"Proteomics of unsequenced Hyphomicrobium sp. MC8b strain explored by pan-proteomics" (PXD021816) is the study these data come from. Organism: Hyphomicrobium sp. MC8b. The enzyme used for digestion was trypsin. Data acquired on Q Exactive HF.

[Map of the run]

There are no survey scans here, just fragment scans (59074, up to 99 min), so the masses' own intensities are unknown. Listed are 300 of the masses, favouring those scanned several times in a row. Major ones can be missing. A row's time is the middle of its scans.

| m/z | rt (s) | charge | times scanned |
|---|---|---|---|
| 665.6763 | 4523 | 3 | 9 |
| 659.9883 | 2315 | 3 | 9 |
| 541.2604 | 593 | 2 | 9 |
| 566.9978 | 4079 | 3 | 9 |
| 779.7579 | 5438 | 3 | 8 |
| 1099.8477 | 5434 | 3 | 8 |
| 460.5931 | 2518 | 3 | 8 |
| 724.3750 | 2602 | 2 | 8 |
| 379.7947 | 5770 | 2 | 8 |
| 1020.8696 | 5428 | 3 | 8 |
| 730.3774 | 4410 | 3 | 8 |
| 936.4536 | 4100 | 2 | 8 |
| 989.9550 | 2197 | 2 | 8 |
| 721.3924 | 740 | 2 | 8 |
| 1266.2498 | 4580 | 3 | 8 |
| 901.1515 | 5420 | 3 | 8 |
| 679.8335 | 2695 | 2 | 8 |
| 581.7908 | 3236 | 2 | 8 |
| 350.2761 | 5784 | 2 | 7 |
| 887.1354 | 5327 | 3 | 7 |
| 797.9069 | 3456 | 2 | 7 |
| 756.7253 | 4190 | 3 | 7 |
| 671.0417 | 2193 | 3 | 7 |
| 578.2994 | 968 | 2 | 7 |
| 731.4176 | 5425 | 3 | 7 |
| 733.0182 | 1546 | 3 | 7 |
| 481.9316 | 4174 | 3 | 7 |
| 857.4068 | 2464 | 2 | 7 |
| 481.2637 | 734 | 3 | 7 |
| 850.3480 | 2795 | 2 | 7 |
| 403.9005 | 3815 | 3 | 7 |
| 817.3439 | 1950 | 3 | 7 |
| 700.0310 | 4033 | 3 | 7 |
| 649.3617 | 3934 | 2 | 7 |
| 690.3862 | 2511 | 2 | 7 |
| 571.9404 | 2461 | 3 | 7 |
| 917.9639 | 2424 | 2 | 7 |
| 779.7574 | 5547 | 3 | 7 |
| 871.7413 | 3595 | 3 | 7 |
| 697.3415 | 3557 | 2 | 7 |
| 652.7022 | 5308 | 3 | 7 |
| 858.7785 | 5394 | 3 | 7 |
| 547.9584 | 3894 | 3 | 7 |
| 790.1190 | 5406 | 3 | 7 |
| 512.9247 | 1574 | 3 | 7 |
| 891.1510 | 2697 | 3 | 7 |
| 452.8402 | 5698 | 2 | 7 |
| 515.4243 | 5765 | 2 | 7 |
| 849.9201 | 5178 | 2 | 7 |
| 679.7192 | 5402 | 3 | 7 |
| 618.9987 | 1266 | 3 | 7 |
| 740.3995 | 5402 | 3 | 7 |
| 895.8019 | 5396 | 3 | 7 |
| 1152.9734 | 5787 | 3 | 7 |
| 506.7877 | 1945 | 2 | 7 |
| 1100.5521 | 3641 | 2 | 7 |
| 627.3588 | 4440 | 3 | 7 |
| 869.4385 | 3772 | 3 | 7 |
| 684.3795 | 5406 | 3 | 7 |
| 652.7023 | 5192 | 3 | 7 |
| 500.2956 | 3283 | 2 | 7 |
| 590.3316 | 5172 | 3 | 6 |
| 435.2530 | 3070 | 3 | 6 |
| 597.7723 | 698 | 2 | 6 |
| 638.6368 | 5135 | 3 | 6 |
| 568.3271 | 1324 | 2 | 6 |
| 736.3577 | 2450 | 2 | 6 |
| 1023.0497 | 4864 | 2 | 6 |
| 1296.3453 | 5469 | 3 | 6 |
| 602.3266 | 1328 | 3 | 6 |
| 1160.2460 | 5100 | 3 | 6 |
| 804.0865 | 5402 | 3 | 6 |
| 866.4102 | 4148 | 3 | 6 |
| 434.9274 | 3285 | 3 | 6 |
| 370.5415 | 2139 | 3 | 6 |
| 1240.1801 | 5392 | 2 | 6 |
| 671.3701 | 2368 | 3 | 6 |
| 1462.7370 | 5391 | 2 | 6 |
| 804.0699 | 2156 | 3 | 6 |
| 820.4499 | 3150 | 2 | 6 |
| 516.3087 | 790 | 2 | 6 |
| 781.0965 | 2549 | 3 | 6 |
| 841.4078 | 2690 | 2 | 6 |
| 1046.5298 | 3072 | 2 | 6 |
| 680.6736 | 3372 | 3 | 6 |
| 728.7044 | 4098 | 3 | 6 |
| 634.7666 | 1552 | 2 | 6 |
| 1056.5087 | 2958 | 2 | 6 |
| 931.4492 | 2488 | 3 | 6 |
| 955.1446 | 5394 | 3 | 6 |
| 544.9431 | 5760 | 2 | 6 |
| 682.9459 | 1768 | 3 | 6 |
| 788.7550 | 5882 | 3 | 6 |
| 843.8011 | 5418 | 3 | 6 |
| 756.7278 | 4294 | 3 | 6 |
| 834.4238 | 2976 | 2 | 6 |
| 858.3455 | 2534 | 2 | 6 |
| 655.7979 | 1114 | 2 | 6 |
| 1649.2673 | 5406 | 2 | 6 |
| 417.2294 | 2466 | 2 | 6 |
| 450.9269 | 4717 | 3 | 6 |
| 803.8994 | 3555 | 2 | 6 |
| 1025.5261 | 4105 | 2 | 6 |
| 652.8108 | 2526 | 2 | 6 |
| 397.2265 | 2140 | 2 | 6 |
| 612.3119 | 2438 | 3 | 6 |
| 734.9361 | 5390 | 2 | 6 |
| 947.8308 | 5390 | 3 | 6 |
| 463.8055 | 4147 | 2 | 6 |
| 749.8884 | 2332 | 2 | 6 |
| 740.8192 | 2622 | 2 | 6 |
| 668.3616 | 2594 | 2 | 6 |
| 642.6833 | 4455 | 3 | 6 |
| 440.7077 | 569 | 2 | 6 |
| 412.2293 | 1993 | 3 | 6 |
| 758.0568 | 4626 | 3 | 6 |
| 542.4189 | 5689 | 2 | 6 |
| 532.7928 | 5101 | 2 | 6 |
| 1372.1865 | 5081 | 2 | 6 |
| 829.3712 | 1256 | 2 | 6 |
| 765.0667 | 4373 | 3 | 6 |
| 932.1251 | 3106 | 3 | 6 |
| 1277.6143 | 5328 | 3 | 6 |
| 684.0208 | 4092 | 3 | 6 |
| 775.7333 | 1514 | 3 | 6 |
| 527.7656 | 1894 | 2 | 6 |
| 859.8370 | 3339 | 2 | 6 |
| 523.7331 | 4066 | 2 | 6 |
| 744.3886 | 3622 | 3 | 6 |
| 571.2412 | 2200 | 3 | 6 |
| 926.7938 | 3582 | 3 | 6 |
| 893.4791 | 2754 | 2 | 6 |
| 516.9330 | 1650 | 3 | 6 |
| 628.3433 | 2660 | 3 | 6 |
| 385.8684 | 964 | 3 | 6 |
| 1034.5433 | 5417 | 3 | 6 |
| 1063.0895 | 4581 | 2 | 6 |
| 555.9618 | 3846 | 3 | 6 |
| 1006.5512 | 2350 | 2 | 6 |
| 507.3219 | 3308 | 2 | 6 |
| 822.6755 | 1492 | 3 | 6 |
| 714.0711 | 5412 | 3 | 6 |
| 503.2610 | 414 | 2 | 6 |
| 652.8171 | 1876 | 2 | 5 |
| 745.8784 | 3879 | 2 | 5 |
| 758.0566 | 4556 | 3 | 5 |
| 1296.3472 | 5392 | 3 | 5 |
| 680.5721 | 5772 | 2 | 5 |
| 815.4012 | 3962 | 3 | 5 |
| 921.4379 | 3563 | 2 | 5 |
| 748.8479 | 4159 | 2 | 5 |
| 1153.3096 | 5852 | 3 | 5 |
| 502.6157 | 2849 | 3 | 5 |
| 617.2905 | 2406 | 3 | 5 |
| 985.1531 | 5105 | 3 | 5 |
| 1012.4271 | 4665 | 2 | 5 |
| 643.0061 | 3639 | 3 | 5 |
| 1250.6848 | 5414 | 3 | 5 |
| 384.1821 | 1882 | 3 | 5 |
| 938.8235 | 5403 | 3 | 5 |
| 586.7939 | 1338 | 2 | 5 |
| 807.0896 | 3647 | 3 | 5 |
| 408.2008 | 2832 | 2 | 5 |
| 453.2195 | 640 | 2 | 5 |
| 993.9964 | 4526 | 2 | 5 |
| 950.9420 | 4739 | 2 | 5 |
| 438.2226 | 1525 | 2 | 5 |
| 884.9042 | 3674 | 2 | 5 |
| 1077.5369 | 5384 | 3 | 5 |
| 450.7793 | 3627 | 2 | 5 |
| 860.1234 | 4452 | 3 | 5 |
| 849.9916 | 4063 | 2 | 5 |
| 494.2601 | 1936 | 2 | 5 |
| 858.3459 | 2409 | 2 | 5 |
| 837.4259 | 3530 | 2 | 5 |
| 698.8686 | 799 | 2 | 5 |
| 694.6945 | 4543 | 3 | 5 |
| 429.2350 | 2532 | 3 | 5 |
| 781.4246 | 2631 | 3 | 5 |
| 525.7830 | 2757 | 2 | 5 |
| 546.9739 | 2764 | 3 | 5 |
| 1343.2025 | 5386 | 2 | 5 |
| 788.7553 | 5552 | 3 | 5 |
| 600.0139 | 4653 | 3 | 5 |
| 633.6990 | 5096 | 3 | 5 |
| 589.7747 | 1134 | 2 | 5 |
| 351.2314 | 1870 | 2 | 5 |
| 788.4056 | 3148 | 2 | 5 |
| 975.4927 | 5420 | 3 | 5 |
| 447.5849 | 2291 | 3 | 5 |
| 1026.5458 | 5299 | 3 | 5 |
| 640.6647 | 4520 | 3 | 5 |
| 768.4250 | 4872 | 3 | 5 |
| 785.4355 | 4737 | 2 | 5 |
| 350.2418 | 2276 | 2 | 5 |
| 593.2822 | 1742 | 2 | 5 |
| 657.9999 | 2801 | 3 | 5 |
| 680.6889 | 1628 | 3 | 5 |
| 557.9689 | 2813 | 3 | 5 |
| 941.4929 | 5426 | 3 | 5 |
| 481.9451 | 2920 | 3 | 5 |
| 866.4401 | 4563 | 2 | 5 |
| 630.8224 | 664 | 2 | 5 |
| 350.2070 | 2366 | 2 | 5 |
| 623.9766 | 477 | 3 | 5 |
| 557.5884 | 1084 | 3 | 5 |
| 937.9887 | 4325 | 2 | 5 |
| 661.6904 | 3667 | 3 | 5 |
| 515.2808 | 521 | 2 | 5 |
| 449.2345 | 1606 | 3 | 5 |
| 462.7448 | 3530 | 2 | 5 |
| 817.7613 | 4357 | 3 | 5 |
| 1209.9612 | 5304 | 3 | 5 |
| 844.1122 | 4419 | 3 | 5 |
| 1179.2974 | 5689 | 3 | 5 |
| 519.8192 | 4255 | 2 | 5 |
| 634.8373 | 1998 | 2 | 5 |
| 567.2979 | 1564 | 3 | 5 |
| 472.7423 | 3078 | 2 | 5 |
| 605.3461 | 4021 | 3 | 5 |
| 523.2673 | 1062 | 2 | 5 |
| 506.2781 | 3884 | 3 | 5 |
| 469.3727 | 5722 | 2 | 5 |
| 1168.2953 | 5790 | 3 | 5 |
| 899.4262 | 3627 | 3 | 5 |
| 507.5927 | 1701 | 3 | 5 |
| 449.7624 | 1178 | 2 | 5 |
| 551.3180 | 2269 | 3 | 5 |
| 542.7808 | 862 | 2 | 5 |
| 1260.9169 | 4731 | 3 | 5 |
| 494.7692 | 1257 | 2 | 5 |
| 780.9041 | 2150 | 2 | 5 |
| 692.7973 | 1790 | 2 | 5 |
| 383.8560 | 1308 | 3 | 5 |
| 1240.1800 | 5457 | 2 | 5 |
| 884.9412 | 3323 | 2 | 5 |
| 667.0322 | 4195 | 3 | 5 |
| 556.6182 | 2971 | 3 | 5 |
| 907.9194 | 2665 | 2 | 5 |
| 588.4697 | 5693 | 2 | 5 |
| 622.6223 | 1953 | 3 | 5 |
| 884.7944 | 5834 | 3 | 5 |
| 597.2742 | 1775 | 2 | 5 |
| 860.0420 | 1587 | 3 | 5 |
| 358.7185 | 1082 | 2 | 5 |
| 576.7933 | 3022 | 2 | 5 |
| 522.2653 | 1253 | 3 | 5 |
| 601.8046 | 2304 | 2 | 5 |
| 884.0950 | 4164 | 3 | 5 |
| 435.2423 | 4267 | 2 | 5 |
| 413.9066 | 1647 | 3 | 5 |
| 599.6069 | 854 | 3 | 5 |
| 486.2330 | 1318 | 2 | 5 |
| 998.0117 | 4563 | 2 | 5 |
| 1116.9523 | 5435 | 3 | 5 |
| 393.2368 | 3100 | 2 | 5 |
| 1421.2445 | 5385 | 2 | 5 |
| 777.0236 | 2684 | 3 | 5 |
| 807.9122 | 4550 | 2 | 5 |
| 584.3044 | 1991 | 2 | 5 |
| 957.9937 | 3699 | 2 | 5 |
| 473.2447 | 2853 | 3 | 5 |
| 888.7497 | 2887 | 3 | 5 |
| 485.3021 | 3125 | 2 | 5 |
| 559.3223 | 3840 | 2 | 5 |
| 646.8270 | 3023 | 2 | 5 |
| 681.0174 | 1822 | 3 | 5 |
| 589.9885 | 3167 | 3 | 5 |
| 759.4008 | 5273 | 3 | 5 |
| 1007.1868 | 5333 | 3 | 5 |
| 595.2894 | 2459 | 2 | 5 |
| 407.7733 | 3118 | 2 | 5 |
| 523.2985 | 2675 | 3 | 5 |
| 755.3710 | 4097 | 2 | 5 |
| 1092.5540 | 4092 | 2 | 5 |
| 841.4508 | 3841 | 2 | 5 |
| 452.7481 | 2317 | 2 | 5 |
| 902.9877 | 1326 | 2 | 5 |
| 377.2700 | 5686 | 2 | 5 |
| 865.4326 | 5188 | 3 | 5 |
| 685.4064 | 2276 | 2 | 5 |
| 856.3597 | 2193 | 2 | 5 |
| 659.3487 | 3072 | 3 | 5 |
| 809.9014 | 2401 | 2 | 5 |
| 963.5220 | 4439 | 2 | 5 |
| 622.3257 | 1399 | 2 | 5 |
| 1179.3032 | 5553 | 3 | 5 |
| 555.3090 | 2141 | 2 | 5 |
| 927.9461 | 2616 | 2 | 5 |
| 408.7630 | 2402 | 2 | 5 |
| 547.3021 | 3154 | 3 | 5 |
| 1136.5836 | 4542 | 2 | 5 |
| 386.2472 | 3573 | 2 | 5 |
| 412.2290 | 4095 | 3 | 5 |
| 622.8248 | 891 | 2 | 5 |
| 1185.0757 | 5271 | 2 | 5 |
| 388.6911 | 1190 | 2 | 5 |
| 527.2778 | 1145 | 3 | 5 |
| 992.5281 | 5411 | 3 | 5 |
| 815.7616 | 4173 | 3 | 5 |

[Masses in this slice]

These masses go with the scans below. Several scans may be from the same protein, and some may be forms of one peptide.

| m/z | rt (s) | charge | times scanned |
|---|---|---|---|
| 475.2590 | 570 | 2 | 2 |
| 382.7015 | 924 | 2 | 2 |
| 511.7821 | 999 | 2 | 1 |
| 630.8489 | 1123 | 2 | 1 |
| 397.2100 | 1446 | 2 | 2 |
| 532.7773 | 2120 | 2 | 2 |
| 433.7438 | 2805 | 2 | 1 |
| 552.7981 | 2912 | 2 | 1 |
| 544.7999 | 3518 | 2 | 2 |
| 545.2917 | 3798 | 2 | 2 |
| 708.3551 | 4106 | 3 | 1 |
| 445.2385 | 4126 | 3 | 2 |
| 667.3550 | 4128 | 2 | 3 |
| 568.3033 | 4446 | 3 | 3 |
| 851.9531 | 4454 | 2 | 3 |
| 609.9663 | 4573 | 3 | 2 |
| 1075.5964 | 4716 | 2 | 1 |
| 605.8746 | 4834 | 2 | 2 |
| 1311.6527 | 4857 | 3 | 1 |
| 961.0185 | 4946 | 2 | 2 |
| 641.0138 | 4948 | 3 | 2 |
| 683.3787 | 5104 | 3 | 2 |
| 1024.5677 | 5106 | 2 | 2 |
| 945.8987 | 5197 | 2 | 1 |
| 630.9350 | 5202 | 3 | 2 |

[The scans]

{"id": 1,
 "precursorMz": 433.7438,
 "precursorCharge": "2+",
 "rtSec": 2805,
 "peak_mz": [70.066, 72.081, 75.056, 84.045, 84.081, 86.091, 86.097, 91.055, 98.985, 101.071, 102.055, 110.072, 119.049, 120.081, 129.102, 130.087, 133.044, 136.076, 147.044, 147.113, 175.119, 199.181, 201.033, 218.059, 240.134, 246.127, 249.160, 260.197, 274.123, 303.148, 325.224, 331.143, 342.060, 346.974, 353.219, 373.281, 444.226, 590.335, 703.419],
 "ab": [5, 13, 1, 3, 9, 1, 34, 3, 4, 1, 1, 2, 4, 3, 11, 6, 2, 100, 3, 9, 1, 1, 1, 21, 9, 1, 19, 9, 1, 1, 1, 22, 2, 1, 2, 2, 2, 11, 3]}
Peak annotations: 136.076: immonium Y, 86.097: immonium L/I, 331.143: internal LGC[Carbamidomethyl], 218.059: internal GC[Carbamidomethyl], 249.160: a2, 590.335: y5, 129.102: y1-H2O, 260.197: y2, 84.081: immonium K-NH3, 147.113: y1, 130.087: y1-NH3, 703.419: y6, 373.281: y3, 444.226: internal LGC[Carbamidomethyl]I, 133.044: immonium C(cam), 246.127: internal C[Carbamidomethyl]I-CO, 274.123: internal C[Carbamidomethyl]I
First choice: YLGC[Carbamidomethyl]ILK (0.98)

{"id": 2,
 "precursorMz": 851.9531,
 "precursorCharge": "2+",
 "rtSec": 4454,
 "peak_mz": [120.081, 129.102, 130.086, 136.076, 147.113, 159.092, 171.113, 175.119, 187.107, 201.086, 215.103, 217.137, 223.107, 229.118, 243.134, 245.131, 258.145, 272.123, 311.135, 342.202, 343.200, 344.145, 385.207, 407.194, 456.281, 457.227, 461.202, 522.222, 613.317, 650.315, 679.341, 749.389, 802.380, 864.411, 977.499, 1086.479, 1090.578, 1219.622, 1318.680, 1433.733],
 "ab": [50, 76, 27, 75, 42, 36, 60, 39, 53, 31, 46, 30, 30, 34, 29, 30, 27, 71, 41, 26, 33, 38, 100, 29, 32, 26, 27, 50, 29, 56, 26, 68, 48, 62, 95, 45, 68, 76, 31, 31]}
Peak annotations: 385.207: b4, 977.499: y8, 129.102: y1-H2O, 1219.622: y10, 272.123: internal GVS[Formyl], 749.389: y6, 1090.578: y9, 864.411: y7, 171.113: b2, 650.315: y5, 187.107: internal VS[Formyl]-CO, 522.222: y4, 215.103: internal VS[Formyl], 147.113: y1, 344.145: internal S[Formyl]VE, 229.118: internal VE, 343.200: internal DVK, 456.281: internal LDVK, 1318.680: y11, 243.134: internal EI, 407.194: y3, 613.317: b6, 258.145: y2-H2O, 130.086: y1-NH3, 342.202: internal VEI, 457.227: internal S[Formyl]VEI
First choice: LGVS[Formyl]VEILDVKDMEK (0.90)
Protein: Probable cytosol aminopeptidase (pepA, A0A1I7NWD3, Hyphomicrobium facile)

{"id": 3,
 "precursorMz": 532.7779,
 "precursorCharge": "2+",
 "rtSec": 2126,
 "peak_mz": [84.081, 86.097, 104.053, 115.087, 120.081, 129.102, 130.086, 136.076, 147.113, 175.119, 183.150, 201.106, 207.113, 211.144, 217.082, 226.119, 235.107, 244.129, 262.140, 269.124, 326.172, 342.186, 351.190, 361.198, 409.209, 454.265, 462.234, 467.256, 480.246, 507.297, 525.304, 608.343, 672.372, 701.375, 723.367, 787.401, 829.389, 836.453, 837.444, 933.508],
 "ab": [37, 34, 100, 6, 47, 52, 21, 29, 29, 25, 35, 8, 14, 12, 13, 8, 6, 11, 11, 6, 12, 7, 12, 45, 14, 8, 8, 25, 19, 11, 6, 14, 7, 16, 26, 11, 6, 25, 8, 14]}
Peak annotations: 104.053: immonium M, 129.102: y1-H2O, 120.081: immonium F, 84.081: immonium K-NH3, 183.150: internal PL-CO, 86.097: immonium L/I, 147.113: y1, 723.367: y6, 836.453: y7, 467.256: y8²⁺, 130.086: y1-NH3, 480.246: y4, 933.508: y8, 608.343: y5, 409.209: y3, 326.172: internal PLD, 211.144: internal PL, 244.129: y2-H2O, 262.140: y2, 462.234: y4-H2O, 454.265: internal PLDK, 201.106: a2, 342.186: b3, 672.372: internal PLDKAF, 525.304: internal PLDKA
First choice: MPLDKAFDK (0.99)
Protein: Probable cytosol aminopeptidase (pepA, A0A1I7NWD3, Hyphomicrobium facile)

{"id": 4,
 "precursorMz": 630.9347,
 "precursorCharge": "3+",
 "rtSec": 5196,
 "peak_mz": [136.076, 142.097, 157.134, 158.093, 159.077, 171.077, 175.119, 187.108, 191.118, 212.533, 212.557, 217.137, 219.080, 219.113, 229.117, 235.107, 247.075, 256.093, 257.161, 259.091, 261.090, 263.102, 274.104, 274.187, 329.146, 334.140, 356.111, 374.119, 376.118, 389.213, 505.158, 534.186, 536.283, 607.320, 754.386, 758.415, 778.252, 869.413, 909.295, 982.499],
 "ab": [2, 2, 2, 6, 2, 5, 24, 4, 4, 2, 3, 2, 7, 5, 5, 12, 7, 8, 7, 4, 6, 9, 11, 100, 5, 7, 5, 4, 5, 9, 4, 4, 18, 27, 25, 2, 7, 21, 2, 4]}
Peak annotations: 274.187: y2, 607.320: y5, 754.386: y6, 175.119: y1, 869.413: y7, 536.283: y4, 235.107: internal DF-CO, 263.102: internal DF, 389.213: y3, 247.075: internal DM, 219.080: internal DM-CO, 257.161: y2-NH3, 334.140: internal DFA, 778.252: b7, 158.093: y1-NH3, 376.118: internal EDM, 356.111: internal EED-H2O, 219.113: internal FA, 229.117: internal LD, 982.499: y8, 191.118: internal FA-CO, 534.186: b5, 505.158: internal EEDM, 374.119: internal EED, 259.091: internal EE, 909.295: b8
First choice: AADM[Oxidation]EEDMLDFAFDVR (0.98)
Protein: Ferredoxin, 2Fe-2S (SAMN04488557_3732, A0A1I7NV98, Hyphomicrobium facile)

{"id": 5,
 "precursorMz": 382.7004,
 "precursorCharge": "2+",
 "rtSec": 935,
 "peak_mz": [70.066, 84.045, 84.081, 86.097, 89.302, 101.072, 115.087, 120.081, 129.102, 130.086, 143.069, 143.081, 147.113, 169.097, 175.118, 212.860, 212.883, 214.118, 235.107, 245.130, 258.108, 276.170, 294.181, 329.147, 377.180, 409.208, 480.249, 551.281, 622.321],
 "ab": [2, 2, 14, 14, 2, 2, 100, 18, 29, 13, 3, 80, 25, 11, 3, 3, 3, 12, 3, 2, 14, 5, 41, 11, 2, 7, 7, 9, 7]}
Peak annotations: 115.087: a2, 143.081: b2, 294.181: y2, 129.102: y1-H2O, 147.113: y1, 120.081: immonium F, 258.108: internal AAD, 84.081: immonium K-NH3, 130.086: y1-NH3, 214.118: b3, 329.147: internal AAAD, 551.281: y5, 409.208: y3, 622.321: y6, 480.249: y4, 276.170: y2-H2O
First choice: AAAAADFK (0.99)
Protein: Probable cytosol aminopeptidase (pepA, A0A1I7NWD3, Hyphomicrobium facile)

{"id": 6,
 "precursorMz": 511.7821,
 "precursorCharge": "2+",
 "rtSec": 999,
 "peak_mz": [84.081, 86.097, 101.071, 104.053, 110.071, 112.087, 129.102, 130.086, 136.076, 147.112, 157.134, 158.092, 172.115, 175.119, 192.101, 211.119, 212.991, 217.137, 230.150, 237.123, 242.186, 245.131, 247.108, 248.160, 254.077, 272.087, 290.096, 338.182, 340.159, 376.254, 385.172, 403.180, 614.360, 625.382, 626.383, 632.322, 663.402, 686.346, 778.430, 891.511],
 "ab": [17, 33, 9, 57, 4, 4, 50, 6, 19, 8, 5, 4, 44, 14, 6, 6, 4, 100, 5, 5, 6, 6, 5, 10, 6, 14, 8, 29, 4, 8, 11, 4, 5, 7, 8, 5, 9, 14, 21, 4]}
Peak annotations: 217.137: a2, 104.053: immonium M, 129.102: y1-H2O, 86.097: immonium L/I, 778.430: y7, 84.081: immonium K-NH3, 272.087: internal DSS-H2O, 248.160: y2, 663.402: y6, 147.112: y1, 376.254: y3, 290.096: internal DSS, 242.186: internal LK, 130.086: y1-NH3, 245.131: b2, 230.150: y2-H2O, 891.511: y8, 403.180: internal IDSS
First choice: MIDSSLKTK (0.99)
Protein: ATP synthase subunit delta (atpH, N0B895, Hyphomicrobium denitrificans)

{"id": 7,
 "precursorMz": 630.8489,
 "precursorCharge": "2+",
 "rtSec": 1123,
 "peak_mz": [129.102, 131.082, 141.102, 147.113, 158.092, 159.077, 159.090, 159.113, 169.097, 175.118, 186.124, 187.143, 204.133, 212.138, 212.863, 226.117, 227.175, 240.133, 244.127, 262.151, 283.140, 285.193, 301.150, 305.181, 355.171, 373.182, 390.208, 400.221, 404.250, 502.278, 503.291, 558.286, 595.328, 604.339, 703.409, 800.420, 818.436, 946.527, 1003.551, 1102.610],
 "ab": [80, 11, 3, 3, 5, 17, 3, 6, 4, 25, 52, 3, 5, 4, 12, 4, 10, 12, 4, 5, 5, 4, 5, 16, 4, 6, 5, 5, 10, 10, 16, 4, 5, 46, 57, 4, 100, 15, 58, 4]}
Peak annotations: 818.436: y7, 1003.551: y9, 703.409: y6, 186.124: internal GK, 604.339: y5, 175.118: y1, 159.077: b2, 503.291: y4, 946.527: y8, 240.133: b3-H2O, 131.082: a2, 502.278: y9²⁺, 373.182: y3-NH3, 262.151: y2, 158.092: y1-NH3, 301.150: internal GKD, 390.208: y3, 400.221: internal VGKD, 595.328: y11²⁺, 285.193: internal VGK, 558.286: b6, 800.420: y7-H2O, 244.127: internal KD, 1102.610: y10
First choice: ASVGKDVTLQSR (0.99)
Protein: ATP synthase subunit delta (atpH, N0B895, Hyphomicrobium denitrificans)

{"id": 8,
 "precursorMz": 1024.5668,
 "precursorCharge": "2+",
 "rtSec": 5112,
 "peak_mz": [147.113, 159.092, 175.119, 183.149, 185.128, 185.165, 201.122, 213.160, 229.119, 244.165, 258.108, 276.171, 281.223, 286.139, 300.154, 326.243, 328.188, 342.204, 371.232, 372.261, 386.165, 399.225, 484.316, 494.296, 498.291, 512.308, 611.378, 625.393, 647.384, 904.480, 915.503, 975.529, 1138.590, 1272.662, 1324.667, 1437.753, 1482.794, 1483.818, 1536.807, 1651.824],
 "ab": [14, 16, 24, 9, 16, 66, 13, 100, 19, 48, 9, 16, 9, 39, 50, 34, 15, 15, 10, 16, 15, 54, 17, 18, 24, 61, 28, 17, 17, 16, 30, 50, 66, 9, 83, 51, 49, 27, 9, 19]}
Peak annotations: 213.160: b2, 1324.667: y10, 1138.590: y9, 185.165: a2, 512.308: b5, 399.225: internal VLAD, 1437.753: y11, 300.154: internal LAD, 975.529: y8, 244.165: y2, 286.139: internal ADV, 326.243: b3, 611.378: b6, 1651.824: y13, 494.296: b5-H2O, 647.384: y5, 484.316: a5, 372.261: y3, 159.092: immonium W, 185.128: internal LA, 904.480: y7, 276.171: internal FK, 386.165: internal QEQ, 328.188: internal DVL, 147.113: y1, 1536.807: y12, 258.108: internal QE
First choice: LVLADVLWYAQEQFKPK (0.99)
Protein: Probable cytosol aminopeptidase (pepA, A0A1I7NWD3, Hyphomicrobium facile)

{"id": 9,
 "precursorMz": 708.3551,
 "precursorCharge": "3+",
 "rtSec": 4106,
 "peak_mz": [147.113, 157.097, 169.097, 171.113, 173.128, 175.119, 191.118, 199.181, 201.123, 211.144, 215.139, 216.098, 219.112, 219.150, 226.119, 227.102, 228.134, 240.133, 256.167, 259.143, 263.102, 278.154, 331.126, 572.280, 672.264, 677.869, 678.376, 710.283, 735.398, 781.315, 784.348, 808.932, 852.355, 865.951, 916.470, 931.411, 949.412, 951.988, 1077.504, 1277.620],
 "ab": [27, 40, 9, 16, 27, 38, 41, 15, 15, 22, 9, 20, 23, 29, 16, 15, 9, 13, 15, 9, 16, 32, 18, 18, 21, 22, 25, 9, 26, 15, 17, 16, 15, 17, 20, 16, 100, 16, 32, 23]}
Peak annotations: 949.412: y9, 157.097: b2, 278.154: y2, 1077.504: y10, 147.113: y1, 1277.620: y12, 216.098: internal TGG, 331.126: internal DTGG, 865.951: b18²⁺, 931.411: y9-H2O, 781.315: y7, 852.355: y8, 256.167: b3, 240.133: internal PAA, 710.283: y6, 228.134: internal GGI
First choice: GVVFDTGGISIKPAAGMEDMK (0.99)
Protein: Probable cytosol aminopeptidase (pepA, A0A1I7NWD3, Hyphomicrobium facile)

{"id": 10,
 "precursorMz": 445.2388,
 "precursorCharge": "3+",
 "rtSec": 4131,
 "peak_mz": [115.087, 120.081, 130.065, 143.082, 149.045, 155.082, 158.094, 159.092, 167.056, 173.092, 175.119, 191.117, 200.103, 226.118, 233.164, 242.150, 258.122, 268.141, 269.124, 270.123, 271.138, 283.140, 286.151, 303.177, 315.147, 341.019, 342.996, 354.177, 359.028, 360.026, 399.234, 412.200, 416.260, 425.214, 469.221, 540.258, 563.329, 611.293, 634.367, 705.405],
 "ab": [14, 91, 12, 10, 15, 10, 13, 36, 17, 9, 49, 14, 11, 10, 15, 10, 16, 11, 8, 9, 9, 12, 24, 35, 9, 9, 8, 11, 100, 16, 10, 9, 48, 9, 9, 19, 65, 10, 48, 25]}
Peak annotations: 120.081: immonium F, 563.329: y4, 175.119: y1, 634.367: y5, 416.260: y3, 159.092: immonium W, 303.177: y2, 705.405: y6, 286.151: y2-NH3, 540.258: b6-H2O, 258.122: b2, 115.087: internal AA-CO, 158.094: y1-NH3, 200.103: internal AGA, 399.234: y3-NH3, 155.082: internal AT-H2O, 611.293: b7-H2O, 143.082: internal AA, 242.150: internal LQ, 173.092: internal AT, 271.138: internal AGAA, 315.147: b3
First choice: WAGAATAAAFLQR (0.99)
Protein: Probable cytosol aminopeptidase (pepA, A0A1I7NWD3, Hyphomicrobium facile)

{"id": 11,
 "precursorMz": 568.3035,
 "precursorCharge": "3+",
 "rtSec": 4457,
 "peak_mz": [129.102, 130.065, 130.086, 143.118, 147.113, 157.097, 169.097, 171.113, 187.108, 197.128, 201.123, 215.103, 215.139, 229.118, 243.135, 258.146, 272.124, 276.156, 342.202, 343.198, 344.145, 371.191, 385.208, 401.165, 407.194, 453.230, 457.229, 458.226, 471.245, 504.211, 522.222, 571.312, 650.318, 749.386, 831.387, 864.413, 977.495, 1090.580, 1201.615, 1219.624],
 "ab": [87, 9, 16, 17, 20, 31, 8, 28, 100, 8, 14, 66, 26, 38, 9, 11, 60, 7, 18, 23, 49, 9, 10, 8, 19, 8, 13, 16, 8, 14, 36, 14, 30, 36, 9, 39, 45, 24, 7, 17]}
Same neutral mass as scan 2, in a different charge state and at about the same time. The peaks in common include that scan's y3, y4, y5, y6, y7, y8, y9 and y10.
Peak annotations: 129.102: y1-H2O, 272.124: internal GVS[Formyl], 344.145: internal S[Formyl]VE, 977.495: y8, 864.413: y7, 522.222: y4, 749.386: y6, 650.318: y5, 171.113: b2, 1090.580: y9, 343.198: internal DVK, 147.113: y1, 407.194: y3, 342.202: internal VEI, 1219.624: y10, 143.118: a2, 130.086: y1-NH3, 458.226: internal DVKD, 504.211: y4-H2O, 457.229: internal S[Formyl]VEI, 258.146: y2-H2O, 385.208: b4, 130.065: y2-NH3²⁺, 371.191: internal GVS[Formyl]V, 471.245: internal EILD, 276.156: y2, 1201.615: y10-H2O
First choice: LGVS[Formyl]VEILDVKDMEK (0.85)
Protein: Probable cytosol aminopeptidase (pepA, A0A1I7NWD3, Hyphomicrobium facile)

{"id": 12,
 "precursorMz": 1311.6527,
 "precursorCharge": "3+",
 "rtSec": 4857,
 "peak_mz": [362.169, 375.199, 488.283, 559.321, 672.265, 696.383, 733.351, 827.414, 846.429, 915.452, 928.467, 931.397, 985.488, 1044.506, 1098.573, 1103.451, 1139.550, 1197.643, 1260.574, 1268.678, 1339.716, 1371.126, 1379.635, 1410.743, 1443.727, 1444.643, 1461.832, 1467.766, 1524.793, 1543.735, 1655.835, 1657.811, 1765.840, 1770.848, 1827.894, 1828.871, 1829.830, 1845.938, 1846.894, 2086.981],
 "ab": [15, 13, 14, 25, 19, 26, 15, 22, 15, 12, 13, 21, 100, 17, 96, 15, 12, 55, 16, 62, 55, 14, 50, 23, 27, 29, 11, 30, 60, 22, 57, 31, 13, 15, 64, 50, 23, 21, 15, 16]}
Peak annotations: 985.488: y9, 1098.573: y10, 1827.894: y19, 1268.678: y12, 1524.793: y16, 1655.835: y17, 1197.643: y11, 1339.716: y13, 1828.871: b19-NH3, 1379.635: y28²⁺, 1467.766: y15, 696.383: y6, 559.321: y5, 1410.743: y14, 1543.735: y31²⁺, 827.414: y7, 1044.506: b21-NH3²⁺, 1770.848: y18, 733.351: b8, 362.169: internal VFD, 846.429: b9, 1371.126: y28-NH3²⁺, 488.283: y4, 928.467: y8, 375.199: y3, 915.452: b10-H2O
First choice: GVVFDTGGISIKPAAGMEDMKGDMGGAAAVIGTMHALAER with an M+1 precursor (0.99)
Protein: Probable cytosol aminopeptidase (pepA, A0A1I7NWD3, Hyphomicrobium facile)

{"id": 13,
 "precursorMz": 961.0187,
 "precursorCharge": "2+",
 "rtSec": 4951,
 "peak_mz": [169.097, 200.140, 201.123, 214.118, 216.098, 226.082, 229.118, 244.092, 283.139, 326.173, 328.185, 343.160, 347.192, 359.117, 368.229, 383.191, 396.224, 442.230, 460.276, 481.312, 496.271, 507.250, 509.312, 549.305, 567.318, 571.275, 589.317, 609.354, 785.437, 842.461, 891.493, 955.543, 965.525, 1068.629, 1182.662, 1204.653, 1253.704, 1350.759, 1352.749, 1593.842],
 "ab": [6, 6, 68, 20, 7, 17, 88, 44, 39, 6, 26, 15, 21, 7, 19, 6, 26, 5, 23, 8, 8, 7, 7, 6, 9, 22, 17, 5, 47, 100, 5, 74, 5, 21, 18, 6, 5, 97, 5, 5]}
Peak annotations: 842.461: y8, 1350.759: y13, 229.118: b2, 955.543: y9, 201.123: a2, 785.437: y7, 244.092: internal NE, 283.139: internal PAN, 328.185: b3, 396.224: internal PANI, 460.276: y4, 571.275: b5, 347.192: y3, 1068.629: y10, 214.118: internal VN, 1182.662: y11, 589.317: y5, 226.082: internal NE-H2O, 343.160: internal VNE, 216.098: internal NE-CO, 383.191: internal GPVE, 169.097: internal PA, 326.173: internal PVE, 442.230: b4, 1593.842: y15, 1253.704: y12
First choice: DLVNEPANILGPVELAEK (0.99)
Protein: Probable cytosol aminopeptidase (pepA, A0A1I7NWD3, Hyphomicrobium facile)

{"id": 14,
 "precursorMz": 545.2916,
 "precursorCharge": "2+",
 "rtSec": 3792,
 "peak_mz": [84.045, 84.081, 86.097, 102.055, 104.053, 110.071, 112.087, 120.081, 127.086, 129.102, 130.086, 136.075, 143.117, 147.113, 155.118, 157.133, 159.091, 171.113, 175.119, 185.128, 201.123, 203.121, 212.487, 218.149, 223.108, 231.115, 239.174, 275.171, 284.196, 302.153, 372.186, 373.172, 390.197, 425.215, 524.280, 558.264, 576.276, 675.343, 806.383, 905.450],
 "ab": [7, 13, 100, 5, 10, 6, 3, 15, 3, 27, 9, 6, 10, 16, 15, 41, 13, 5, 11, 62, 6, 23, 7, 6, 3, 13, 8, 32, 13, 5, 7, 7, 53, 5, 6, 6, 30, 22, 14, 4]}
Peak annotations: 86.097: immonium L/I, 185.128: b2, 390.197: y4, 157.133: a2, 275.171: y3, 576.276: y5, 129.102: y1-H2O, 203.121: internal VM-CO, 675.343: y6, 147.113: y1, 806.383: y7, 231.115: internal VM, 284.196: b3, 84.081: immonium K-NH3, 159.091: immonium W, 143.117: internal AV-CO, 104.053: immonium M, 130.086: y1-NH3, 372.186: y4-H2O, 373.172: y4-NH3, 218.149: y2, 201.123: y2-NH3, 302.153: internal AVM, 171.113: internal AV, 905.450: y8
First choice: LAVMVWN[Deamidated]GAK (0.99)
Protein: Probable cytosol aminopeptidase (pepA, A0A1I7NWD3, Hyphomicrobium facile)

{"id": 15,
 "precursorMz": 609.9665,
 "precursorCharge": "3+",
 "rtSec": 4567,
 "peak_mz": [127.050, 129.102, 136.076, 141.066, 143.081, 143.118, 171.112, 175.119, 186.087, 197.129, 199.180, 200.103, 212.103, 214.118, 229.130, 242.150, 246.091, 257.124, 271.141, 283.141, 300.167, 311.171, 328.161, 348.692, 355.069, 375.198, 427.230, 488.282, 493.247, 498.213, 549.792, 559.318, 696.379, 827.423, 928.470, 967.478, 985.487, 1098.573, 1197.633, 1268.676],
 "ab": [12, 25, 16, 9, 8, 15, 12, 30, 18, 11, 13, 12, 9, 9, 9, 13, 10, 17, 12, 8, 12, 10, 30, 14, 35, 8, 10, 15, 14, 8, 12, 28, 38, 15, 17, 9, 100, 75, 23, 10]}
Peak annotations: 985.487: y9, 1098.573: y10, 696.379: y6, 175.119: y1, 559.318: y5, 1197.633: y11, 186.087: internal GGA, 928.470: y8, 257.124: internal GGAA, 488.282: y4, 827.423: y7, 143.118: internal AV-CO, 493.247: y9²⁺, 348.692: y6²⁺, 242.150: internal AAV, 271.141: internal GAAA, 171.112: internal AV, 200.103: internal GAA, 549.792: y10²⁺, 1268.676: y12, 246.091: internal MGG, 967.478: y9-H2O, 214.118: internal AAA, 143.081: internal AA, 375.198: y3
First choice: GDMGGAAAVIGTMHALAER (0.99)
Protein: Probable cytosol aminopeptidase (pepA, A0A1I7NWD3, Hyphomicrobium facile)

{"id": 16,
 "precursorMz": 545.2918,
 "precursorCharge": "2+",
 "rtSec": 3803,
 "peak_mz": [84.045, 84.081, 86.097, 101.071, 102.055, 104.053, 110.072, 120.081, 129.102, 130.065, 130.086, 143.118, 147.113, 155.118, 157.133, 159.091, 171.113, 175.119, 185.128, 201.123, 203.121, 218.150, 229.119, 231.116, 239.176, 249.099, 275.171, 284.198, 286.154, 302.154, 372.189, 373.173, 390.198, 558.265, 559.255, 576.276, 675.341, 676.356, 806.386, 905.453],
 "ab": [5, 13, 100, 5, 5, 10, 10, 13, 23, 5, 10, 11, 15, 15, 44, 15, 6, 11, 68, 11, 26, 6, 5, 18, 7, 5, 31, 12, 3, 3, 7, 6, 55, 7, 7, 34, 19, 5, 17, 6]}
Same precursor as scan 14 and at about the same time. Shared peaks include scan 14's y1, y2, y3, y4, y5, y6, y7 and y8.
Peak annotations: 86.097: immonium L/I, 185.128: b2, 390.198: y4, 157.133: a2, 576.276: y5, 275.171: y3, 203.121: internal VM-CO, 129.102: y1-H2O, 675.341: y6, 231.116: internal VM, 806.386: y7, 159.091: immonium W, 147.113: y1, 84.081: immonium K-NH3, 284.198: b3, 201.123: y2-NH3, 143.118: internal AV-CO, 104.053: immonium M, 130.086: y1-NH3, 559.255: y5-NH3, 372.189: y4-H2O, 171.113: internal AV, 373.173: y4-NH3, 905.453: y8, 218.150: y2, 302.154: internal AVM, 286.154: internal VW
First choice: LAVMVWN[Deamidated]GAK (0.98)
Protein: Probable cytosol aminopeptidase (pepA, A0A1I7NWD3, Hyphomicrobium facile)

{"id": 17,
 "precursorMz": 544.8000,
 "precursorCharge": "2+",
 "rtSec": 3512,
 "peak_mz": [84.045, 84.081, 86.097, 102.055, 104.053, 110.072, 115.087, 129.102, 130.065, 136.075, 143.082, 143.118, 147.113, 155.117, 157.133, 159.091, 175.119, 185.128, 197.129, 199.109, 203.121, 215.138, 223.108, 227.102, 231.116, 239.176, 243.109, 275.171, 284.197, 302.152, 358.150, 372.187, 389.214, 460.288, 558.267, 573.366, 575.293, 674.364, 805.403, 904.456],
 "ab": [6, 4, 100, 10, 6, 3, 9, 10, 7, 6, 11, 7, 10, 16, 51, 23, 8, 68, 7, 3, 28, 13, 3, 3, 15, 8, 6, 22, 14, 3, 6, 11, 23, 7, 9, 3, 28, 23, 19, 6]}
Compared with scan 14, this peptide measures about 0.98 Da lighter. Shared peaks include that scan's b2, b3, y1 and y3. Shifted by that mass: scan 14's y4 to 389.214, y5 to 575.293, y6 to 674.364, y7 to 805.403.
Peak annotations: 86.097: immonium L/I, 185.128: b2, 157.133: a2, 203.121: internal VM-CO, 575.293: y5, 389.214: y4, 159.091: immonium W, 674.364: y6, 275.171: y3, 805.403: y7, 231.116: internal VM, 284.197: b3, 372.187: y4-NH3, 129.102: y1-H2O, 147.113: y1, 558.267: y5-NH3, 104.053: immonium M, 358.150: internal WNG, 243.109: internal NGA, 84.081: immonium K-NH3, 302.152: internal AVM
First choice: LAVMVWNGAK (0.99)
Protein: Probable cytosol aminopeptidase (pepA, A0A1I7NWD3, Hyphomicrobium facile)

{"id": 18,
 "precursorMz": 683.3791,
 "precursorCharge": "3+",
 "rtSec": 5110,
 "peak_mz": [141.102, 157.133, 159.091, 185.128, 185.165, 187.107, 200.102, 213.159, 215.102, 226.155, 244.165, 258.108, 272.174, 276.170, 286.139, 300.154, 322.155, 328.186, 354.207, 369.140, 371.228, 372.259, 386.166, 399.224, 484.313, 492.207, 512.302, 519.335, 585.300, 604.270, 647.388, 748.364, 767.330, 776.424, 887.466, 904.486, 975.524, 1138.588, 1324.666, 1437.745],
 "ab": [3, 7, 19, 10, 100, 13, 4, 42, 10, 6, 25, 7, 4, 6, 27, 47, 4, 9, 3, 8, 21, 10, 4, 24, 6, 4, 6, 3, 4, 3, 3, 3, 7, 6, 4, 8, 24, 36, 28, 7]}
The same neutral mass as scan 8, at another charge and at about the same time. Recurring here: scan 8's y2, y3, y5, y7, y8, y9, y10 and y11.
Peak annotations: 185.165: a2, 300.154: internal LAD, 213.159: b2, 1138.588: y9, 1324.666: y10, 286.139: internal ADV, 244.165: y2, 399.224: internal VLAD, 975.524: y8, 159.091: immonium W, 187.107: internal DV-CO, 185.128: internal LA, 215.102: internal DV, 372.259: y3, 328.186: internal DVL, 904.486: y7, 157.133: internal LA-CO, 258.108: internal QE, 1437.745: y11, 484.313: a5, 512.302: b5, 226.155: y2-H2O, 776.424: y6, 276.170: internal FK, 887.466: y7-NH3, 492.207: internal YAQE, 386.166: internal QEQ, 200.102: internal AQ, 647.388: y5
First choice: LVLADVLWYAQEQFKPK (0.99)
Protein: Probable cytosol aminopeptidase (pepA, A0A1I7NWD3, Hyphomicrobium facile)

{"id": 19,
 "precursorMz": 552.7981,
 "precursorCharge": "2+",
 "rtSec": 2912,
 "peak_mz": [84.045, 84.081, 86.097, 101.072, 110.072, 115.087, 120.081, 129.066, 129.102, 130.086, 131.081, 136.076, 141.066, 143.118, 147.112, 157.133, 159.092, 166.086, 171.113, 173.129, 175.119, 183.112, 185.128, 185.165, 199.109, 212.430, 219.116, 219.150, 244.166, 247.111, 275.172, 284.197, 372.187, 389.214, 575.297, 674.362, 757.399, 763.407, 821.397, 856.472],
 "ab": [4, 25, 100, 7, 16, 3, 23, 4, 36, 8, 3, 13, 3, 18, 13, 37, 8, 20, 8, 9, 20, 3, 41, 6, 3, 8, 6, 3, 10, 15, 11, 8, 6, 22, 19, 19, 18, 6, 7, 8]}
Relative to scan 17, the neutral mass is about 16.00 Da heavier. Recurring here: scan 17's b2, b3, y1, y3, y4, y5 and y6. Moved by the same mass: that scan's y7 to 821.397.
Peak annotations: 86.097: immonium L/I, 185.128: b2, 157.133: a2, 129.102: y1-H2O, 84.081: immonium K-NH3, 389.214: y4, 575.297: y5, 674.362: y6, 143.118: internal AV-CO, 757.399: y7-CH4SO, 247.111: internal VM[Oxidation], 147.112: y1, 275.172: y3, 159.092: immonium W, 130.086: y1-NH3, 284.197: b3, 171.113: internal AV, 856.472: y8-CH4SO, 101.072: internal GA-CO, 821.397: y7, 372.187: y4-NH3, 219.116: internal VM[Oxidation]-CO, 129.066: internal GA
First choice: LAVM[Oxidation]VWNGAK (0.99)
Protein: Probable cytosol aminopeptidase (pepA, A0A1I7NWD3, Hyphomicrobium facile)

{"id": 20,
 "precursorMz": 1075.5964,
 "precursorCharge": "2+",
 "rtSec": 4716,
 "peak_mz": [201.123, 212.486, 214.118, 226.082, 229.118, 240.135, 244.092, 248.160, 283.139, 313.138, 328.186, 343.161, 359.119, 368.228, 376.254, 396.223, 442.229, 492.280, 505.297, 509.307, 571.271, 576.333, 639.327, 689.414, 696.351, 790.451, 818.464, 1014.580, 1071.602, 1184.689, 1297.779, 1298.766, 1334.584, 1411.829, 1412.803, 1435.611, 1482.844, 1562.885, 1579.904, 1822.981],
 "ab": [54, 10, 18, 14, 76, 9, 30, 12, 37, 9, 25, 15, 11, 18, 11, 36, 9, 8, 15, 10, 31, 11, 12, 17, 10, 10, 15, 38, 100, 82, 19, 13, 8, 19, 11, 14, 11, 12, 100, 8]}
Compared with scan 13, this peptide measures about 229.16 Da heavier. Recurring here: that scan's b2, b3, b4 and b5. Moved by the same mass: that scan's y5 to 818.464 (y7 here), y7 to 1014.580 (y9 here), y8 to 1071.602 (y10 here), y9 to 1184.689 (y11 here), y10 to 1297.779 (y12 here).
Peak annotations: 1579.904: y15, 1071.602: y10, 1184.689: y11, 229.118: b2, 201.123: a2, 1014.580: y9, 283.139: internal PAN, 396.223: internal PANI, 571.271: b5, 244.092: internal NE, 328.186: b3, 1297.779: y12, 214.118: internal VN, 689.414: y6, 343.161: internal VNE, 818.464: y7, 505.297: y4, 226.082: internal NE-H2O, 1562.885: y15-NH3, 248.160: y2, 1482.844: y14, 576.333: y5, 376.254: y3, 790.451: y15²⁺, 509.307: internal PANIL, 442.229: b4, 1822.981: y17
First choice: DLVNEPANILGPVELAEKTK (0.90)
Protein: Probable cytosol aminopeptidase (pepA, A0A1I7NWD3, Hyphomicrobium facile)

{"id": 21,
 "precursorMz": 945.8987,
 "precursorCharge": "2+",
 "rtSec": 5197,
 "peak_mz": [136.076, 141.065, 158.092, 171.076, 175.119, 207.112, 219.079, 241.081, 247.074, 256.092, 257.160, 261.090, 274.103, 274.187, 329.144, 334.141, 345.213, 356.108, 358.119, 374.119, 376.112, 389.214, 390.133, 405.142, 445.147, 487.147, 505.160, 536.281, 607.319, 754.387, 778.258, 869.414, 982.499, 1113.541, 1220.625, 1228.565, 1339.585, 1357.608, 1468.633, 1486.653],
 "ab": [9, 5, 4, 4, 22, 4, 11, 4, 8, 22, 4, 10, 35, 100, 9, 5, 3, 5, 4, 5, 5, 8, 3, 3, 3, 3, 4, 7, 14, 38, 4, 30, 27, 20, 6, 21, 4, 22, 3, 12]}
Same neutral mass as scan 4, at another charge and at about the same time. Recurring here: scan 4's y1, y2, y3, y4, y5, y6, y7 and y8.
Peak annotations: 274.187: y2, 754.387: y6, 869.414: y7, 982.499: y8, 175.119: y1, 1357.608: y11, 1228.565: y10, 1113.541: y9, 607.319: y5, 1486.653: y12, 219.079: internal DM-CO, 389.214: y3, 247.074: internal DM, 536.281: y4, 374.119: internal EED, 334.141: internal DFA, 356.108: internal EED-H2O, 257.160: y2-NH3, 778.258: b7, 158.092: y1-NH3, 505.160: internal EEDM, 405.142: b4, 1468.633: y12-H2O
First choice: AADM[Oxidation]EEDMLDFAFDVR (0.99)
Protein: Ferredoxin, 2Fe-2S (SAMN04488557_3732, A0A1I7NV98, Hyphomicrobium facile)

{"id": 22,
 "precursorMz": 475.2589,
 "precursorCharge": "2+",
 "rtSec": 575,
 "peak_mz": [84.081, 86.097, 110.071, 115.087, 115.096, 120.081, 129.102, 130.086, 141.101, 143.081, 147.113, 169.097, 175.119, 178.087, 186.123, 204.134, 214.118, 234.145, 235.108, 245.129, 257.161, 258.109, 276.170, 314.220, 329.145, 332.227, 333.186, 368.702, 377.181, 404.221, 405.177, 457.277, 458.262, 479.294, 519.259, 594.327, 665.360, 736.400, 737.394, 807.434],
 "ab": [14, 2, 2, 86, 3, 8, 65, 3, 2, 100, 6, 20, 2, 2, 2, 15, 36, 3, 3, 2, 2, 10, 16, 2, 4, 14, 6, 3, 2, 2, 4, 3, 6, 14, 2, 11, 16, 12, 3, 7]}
Relative to scan 5, this peptide measures about 185.12 Da heavier. Shared peaks include that scan's b2, b3 and y1. Shifted by that mass: scan 5's y2 to 479.294 (y4 here), y3 to 594.327 (y5 here), y4 to 665.360 (y6 here), y5 to 736.400 (y7 here), y6 to 807.434 (y8 here).
Peak annotations: 143.081: b2, 115.087: a2, 129.102: y1-H2O, 214.118: b3, 665.360: y6, 276.170: internal FK, 204.134: y2, 479.294: y4, 332.227: y3, 84.081: immonium K-NH3, 736.400: y7, 594.327: y5, 258.109: internal AAD, 120.081: immonium F, 807.434: y8, 333.186: y6²⁺, 147.113: y1, 329.145: internal AAAD, 405.177: internal AADF, 368.702: y7²⁺, 130.086: y1-NH3, 186.123: a3, 314.220: y3-H2O, 404.221: y8²⁺
First choice: AAAAADFKGK (0.99)
Protein: Probable cytosol aminopeptidase (pepA, A0A1I7NWD3, Hyphomicrobium facile)

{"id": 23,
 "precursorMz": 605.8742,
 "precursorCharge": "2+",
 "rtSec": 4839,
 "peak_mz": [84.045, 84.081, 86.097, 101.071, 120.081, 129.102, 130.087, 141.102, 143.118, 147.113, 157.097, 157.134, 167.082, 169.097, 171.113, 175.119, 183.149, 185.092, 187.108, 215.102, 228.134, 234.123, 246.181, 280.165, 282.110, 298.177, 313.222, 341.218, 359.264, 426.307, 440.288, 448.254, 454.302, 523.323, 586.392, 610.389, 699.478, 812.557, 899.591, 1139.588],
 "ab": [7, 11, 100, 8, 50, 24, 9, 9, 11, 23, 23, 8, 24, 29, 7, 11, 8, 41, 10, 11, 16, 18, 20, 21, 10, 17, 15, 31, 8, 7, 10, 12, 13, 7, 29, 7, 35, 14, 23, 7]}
Peak annotations: 86.097: immonium L/I, 699.478: y7, 341.218: internal ILGG, 586.392: y6, 129.102: y1-H2O, 899.591: y9, 147.113: y1, 280.165: internal PSI-H2O, 246.181: y2, 298.177: internal PSI, 228.134: internal LGG, 812.557: y8, 84.081: immonium K-NH3, 215.102: b2, 187.108: a2, 130.087: y1-NH3, 359.264: y3
First choice: VDPSILGGLIVK (0.50); or VDPSLLGGLIVK (0.50)
Leucine and isoleucine cannot be told apart here.
Protein: ATP synthase subunit delta (atpH, N0B895, Hyphomicrobium denitrificans)

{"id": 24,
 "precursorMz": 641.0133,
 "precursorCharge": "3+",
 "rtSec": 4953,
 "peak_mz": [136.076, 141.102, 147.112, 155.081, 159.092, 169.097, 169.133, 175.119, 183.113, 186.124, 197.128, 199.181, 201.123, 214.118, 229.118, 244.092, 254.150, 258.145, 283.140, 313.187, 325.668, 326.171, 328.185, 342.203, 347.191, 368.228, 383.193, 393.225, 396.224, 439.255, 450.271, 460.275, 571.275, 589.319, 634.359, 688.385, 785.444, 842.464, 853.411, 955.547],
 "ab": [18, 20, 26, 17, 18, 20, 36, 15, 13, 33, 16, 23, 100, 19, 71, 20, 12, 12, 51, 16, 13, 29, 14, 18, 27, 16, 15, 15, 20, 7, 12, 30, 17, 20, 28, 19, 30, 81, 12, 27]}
Same neutral mass as scan 13, at another charge and at about the same time. Recurring here: that scan's b3, b5, y3, y4, y5, y7, y8 and y9.
Peak annotations: 201.123: a2, 842.464: y8, 229.118: b2, 283.140: internal PAN, 169.133: internal PV-CO, 186.124: internal VN-CO, 785.444: y7, 460.275: y4, 326.171: internal PVE, 347.191: y3, 955.547: y9, 147.112: y1, 169.097: internal PA, 396.224: internal PANI, 141.102: internal PA-CO, 244.092: internal NE, 589.319: y5, 688.385: y6, 214.118: internal VN, 342.203: internal VEL, 571.275: b5, 155.081: internal GP, 197.128: internal PV, 393.225: y7²⁺, 383.193: internal GPVE, 328.185: b3, 258.145: y2-H2O, 853.411: b8, 254.150: internal GPV, 439.255: internal PVEL
First choice: DLVNEPANILGPVELAEK (0.99)
Protein: Probable cytosol aminopeptidase (pepA, A0A1I7NWD3, Hyphomicrobium facile)

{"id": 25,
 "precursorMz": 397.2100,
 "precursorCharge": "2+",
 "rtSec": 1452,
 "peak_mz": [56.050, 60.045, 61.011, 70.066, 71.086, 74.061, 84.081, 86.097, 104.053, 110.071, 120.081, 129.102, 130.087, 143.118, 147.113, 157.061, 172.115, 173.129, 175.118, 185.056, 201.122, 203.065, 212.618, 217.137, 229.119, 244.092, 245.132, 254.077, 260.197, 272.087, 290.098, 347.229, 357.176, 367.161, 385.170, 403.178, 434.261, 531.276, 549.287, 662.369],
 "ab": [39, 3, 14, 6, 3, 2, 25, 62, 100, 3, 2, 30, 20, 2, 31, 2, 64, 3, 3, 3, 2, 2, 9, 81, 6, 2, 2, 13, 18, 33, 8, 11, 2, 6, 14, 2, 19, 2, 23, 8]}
Against scan 6, this peptide measures about 229.14 Da lighter. The peaks in common include scan 6's b2 and y1. Shifted by that mass: scan 6's y6 to 434.261 (y4 here), y7 to 549.287 (y5 here), y8 to 662.369 (y6 here).
Peak annotations: 104.053: immonium M, 217.137: a2, 86.097: immonium L/I, 272.087: internal DSS-H2O, 147.113: y1, 129.102: y1-H2O, 84.081: immonium K-NH3, 549.287: y5, 130.087: y1-NH3, 434.261: y4, 260.197: y2, 347.229: y3, 662.369: y6, 290.098: internal DSS, 229.119: internal ID, 60.045: immonium S, 173.129: internal SL-CO, 185.056: internal DS-H2O, 531.276: y5-H2O, 201.122: internal SL, 245.132: b2, 203.065: internal DS
First choice: MIDSSLK (0.99)
Protein: ATP synthase subunit delta (atpH, N0B895, Hyphomicrobium denitrificans)

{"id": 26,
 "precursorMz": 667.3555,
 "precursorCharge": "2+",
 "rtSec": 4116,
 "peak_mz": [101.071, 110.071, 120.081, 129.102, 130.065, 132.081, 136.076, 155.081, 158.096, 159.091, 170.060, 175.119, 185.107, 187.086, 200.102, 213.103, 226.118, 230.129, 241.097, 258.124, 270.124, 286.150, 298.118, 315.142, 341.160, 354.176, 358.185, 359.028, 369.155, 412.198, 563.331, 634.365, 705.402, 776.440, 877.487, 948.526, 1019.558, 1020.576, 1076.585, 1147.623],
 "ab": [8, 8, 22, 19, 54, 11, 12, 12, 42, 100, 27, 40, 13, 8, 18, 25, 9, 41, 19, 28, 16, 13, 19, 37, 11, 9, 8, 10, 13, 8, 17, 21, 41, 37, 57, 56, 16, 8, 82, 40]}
Same neutral mass as scan 10, at another charge and at about the same time. The peaks in common include that scan's b2, b3, y1, y4, y5 and y6.
Peak annotations: 159.091: immonium W, 1076.585: y11, 877.487: y8, 948.526: y9, 230.129: a2, 705.402: y6, 175.119: y1, 1147.623: y12, 776.440: y7, 315.142: b3, 258.124: b2, 120.081: immonium F, 634.365: y5, 200.102: internal AGA, 563.331: y4, 1019.558: y10, 286.150: y2-NH3, 101.071: immonium Q
First choice: WAGAATAAAFLQR (0.99)
Protein: Probable cytosol aminopeptidase (pepA, A0A1I7NWD3, Hyphomicrobium facile)

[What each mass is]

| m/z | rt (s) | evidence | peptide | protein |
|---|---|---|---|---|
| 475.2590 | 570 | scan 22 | AAAAADFKGK | pepA |
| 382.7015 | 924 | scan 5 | AAAAADFK | pepA |
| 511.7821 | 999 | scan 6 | MIDSSLKTK | atpH |
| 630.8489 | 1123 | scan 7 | ASVGKDVTLQSR | atpH |
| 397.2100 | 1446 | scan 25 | MIDSSLK | atpH |
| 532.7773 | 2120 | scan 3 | MPLDKAFDK | pepA |
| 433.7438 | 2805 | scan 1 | YLGC[Carbamidomethyl]ILK | - |
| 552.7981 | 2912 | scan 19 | LAVM[Oxidation]VWNGAK | pepA |
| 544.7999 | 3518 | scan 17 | LAVMVWNGAK | pepA |
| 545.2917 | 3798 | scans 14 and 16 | LAVMVWN[Deamidated]GAK | pepA |
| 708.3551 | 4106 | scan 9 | GVVFDTGGISIKPAAGMEDMK | pepA |
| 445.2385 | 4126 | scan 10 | WAGAATAAAFLQR | pepA |
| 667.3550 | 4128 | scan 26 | WAGAATAAAFLQR | pepA |
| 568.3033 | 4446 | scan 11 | LGVS[Formyl]VEILDVKDMEK | pepA |
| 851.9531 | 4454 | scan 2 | LGVS[Formyl]VEILDVKDMEK | pepA |
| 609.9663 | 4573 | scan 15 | GDMGGAAAVIGTMHALAER | pepA |
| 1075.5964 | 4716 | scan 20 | DLVNEPANILGPVELAEKTK | pepA |
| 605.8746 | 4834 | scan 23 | VDPSILGGLIVK (I or L uncertain) | atpH |
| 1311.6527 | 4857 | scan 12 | GVVFDTGGISIKPAAGMEDMKGDMGGAAAVIGTMHALAER with an M+1 precursor | pepA |
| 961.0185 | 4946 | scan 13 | DLVNEPANILGPVELAEK | pepA |
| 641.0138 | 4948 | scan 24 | DLVNEPANILGPVELAEK | pepA |
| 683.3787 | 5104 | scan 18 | LVLADVLWYAQEQFKPK | pepA |
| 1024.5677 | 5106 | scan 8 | LVLADVLWYAQEQFKPK | pepA |
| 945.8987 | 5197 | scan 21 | AADM[Oxidation]EEDMLDFAFDVR | Ferredoxin, 2Fe-2S (A0A1I7NV98) |
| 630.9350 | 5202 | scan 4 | AADM[Oxidation]EEDMLDFAFDVR | Ferredoxin, 2Fe-2S (A0A1I7NV98) |

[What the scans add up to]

- Scans 2, 3, 5, 8, 9, 10, 11, 12, 13, 14, 15, 16, 17, 18, 19, 20, 22, 24 and 26: 12 peptides of Probable cytosol aminopeptidase (pepA, A0A1I7NWD3, Hyphomicrobium facile). These scans cover residues 48-57, 192-211, 216-230, 249-258, 272-311, 358-374, 422-430 and 446-458 of its 509 residues.
- Scans 6, 7, 23 and 25: 4 peptides of ATP synthase subunit delta (atpH, N0B895, Hyphomicrobium denitrificans). These scans cover residues 138-161 and 166-174 of its 187 residues.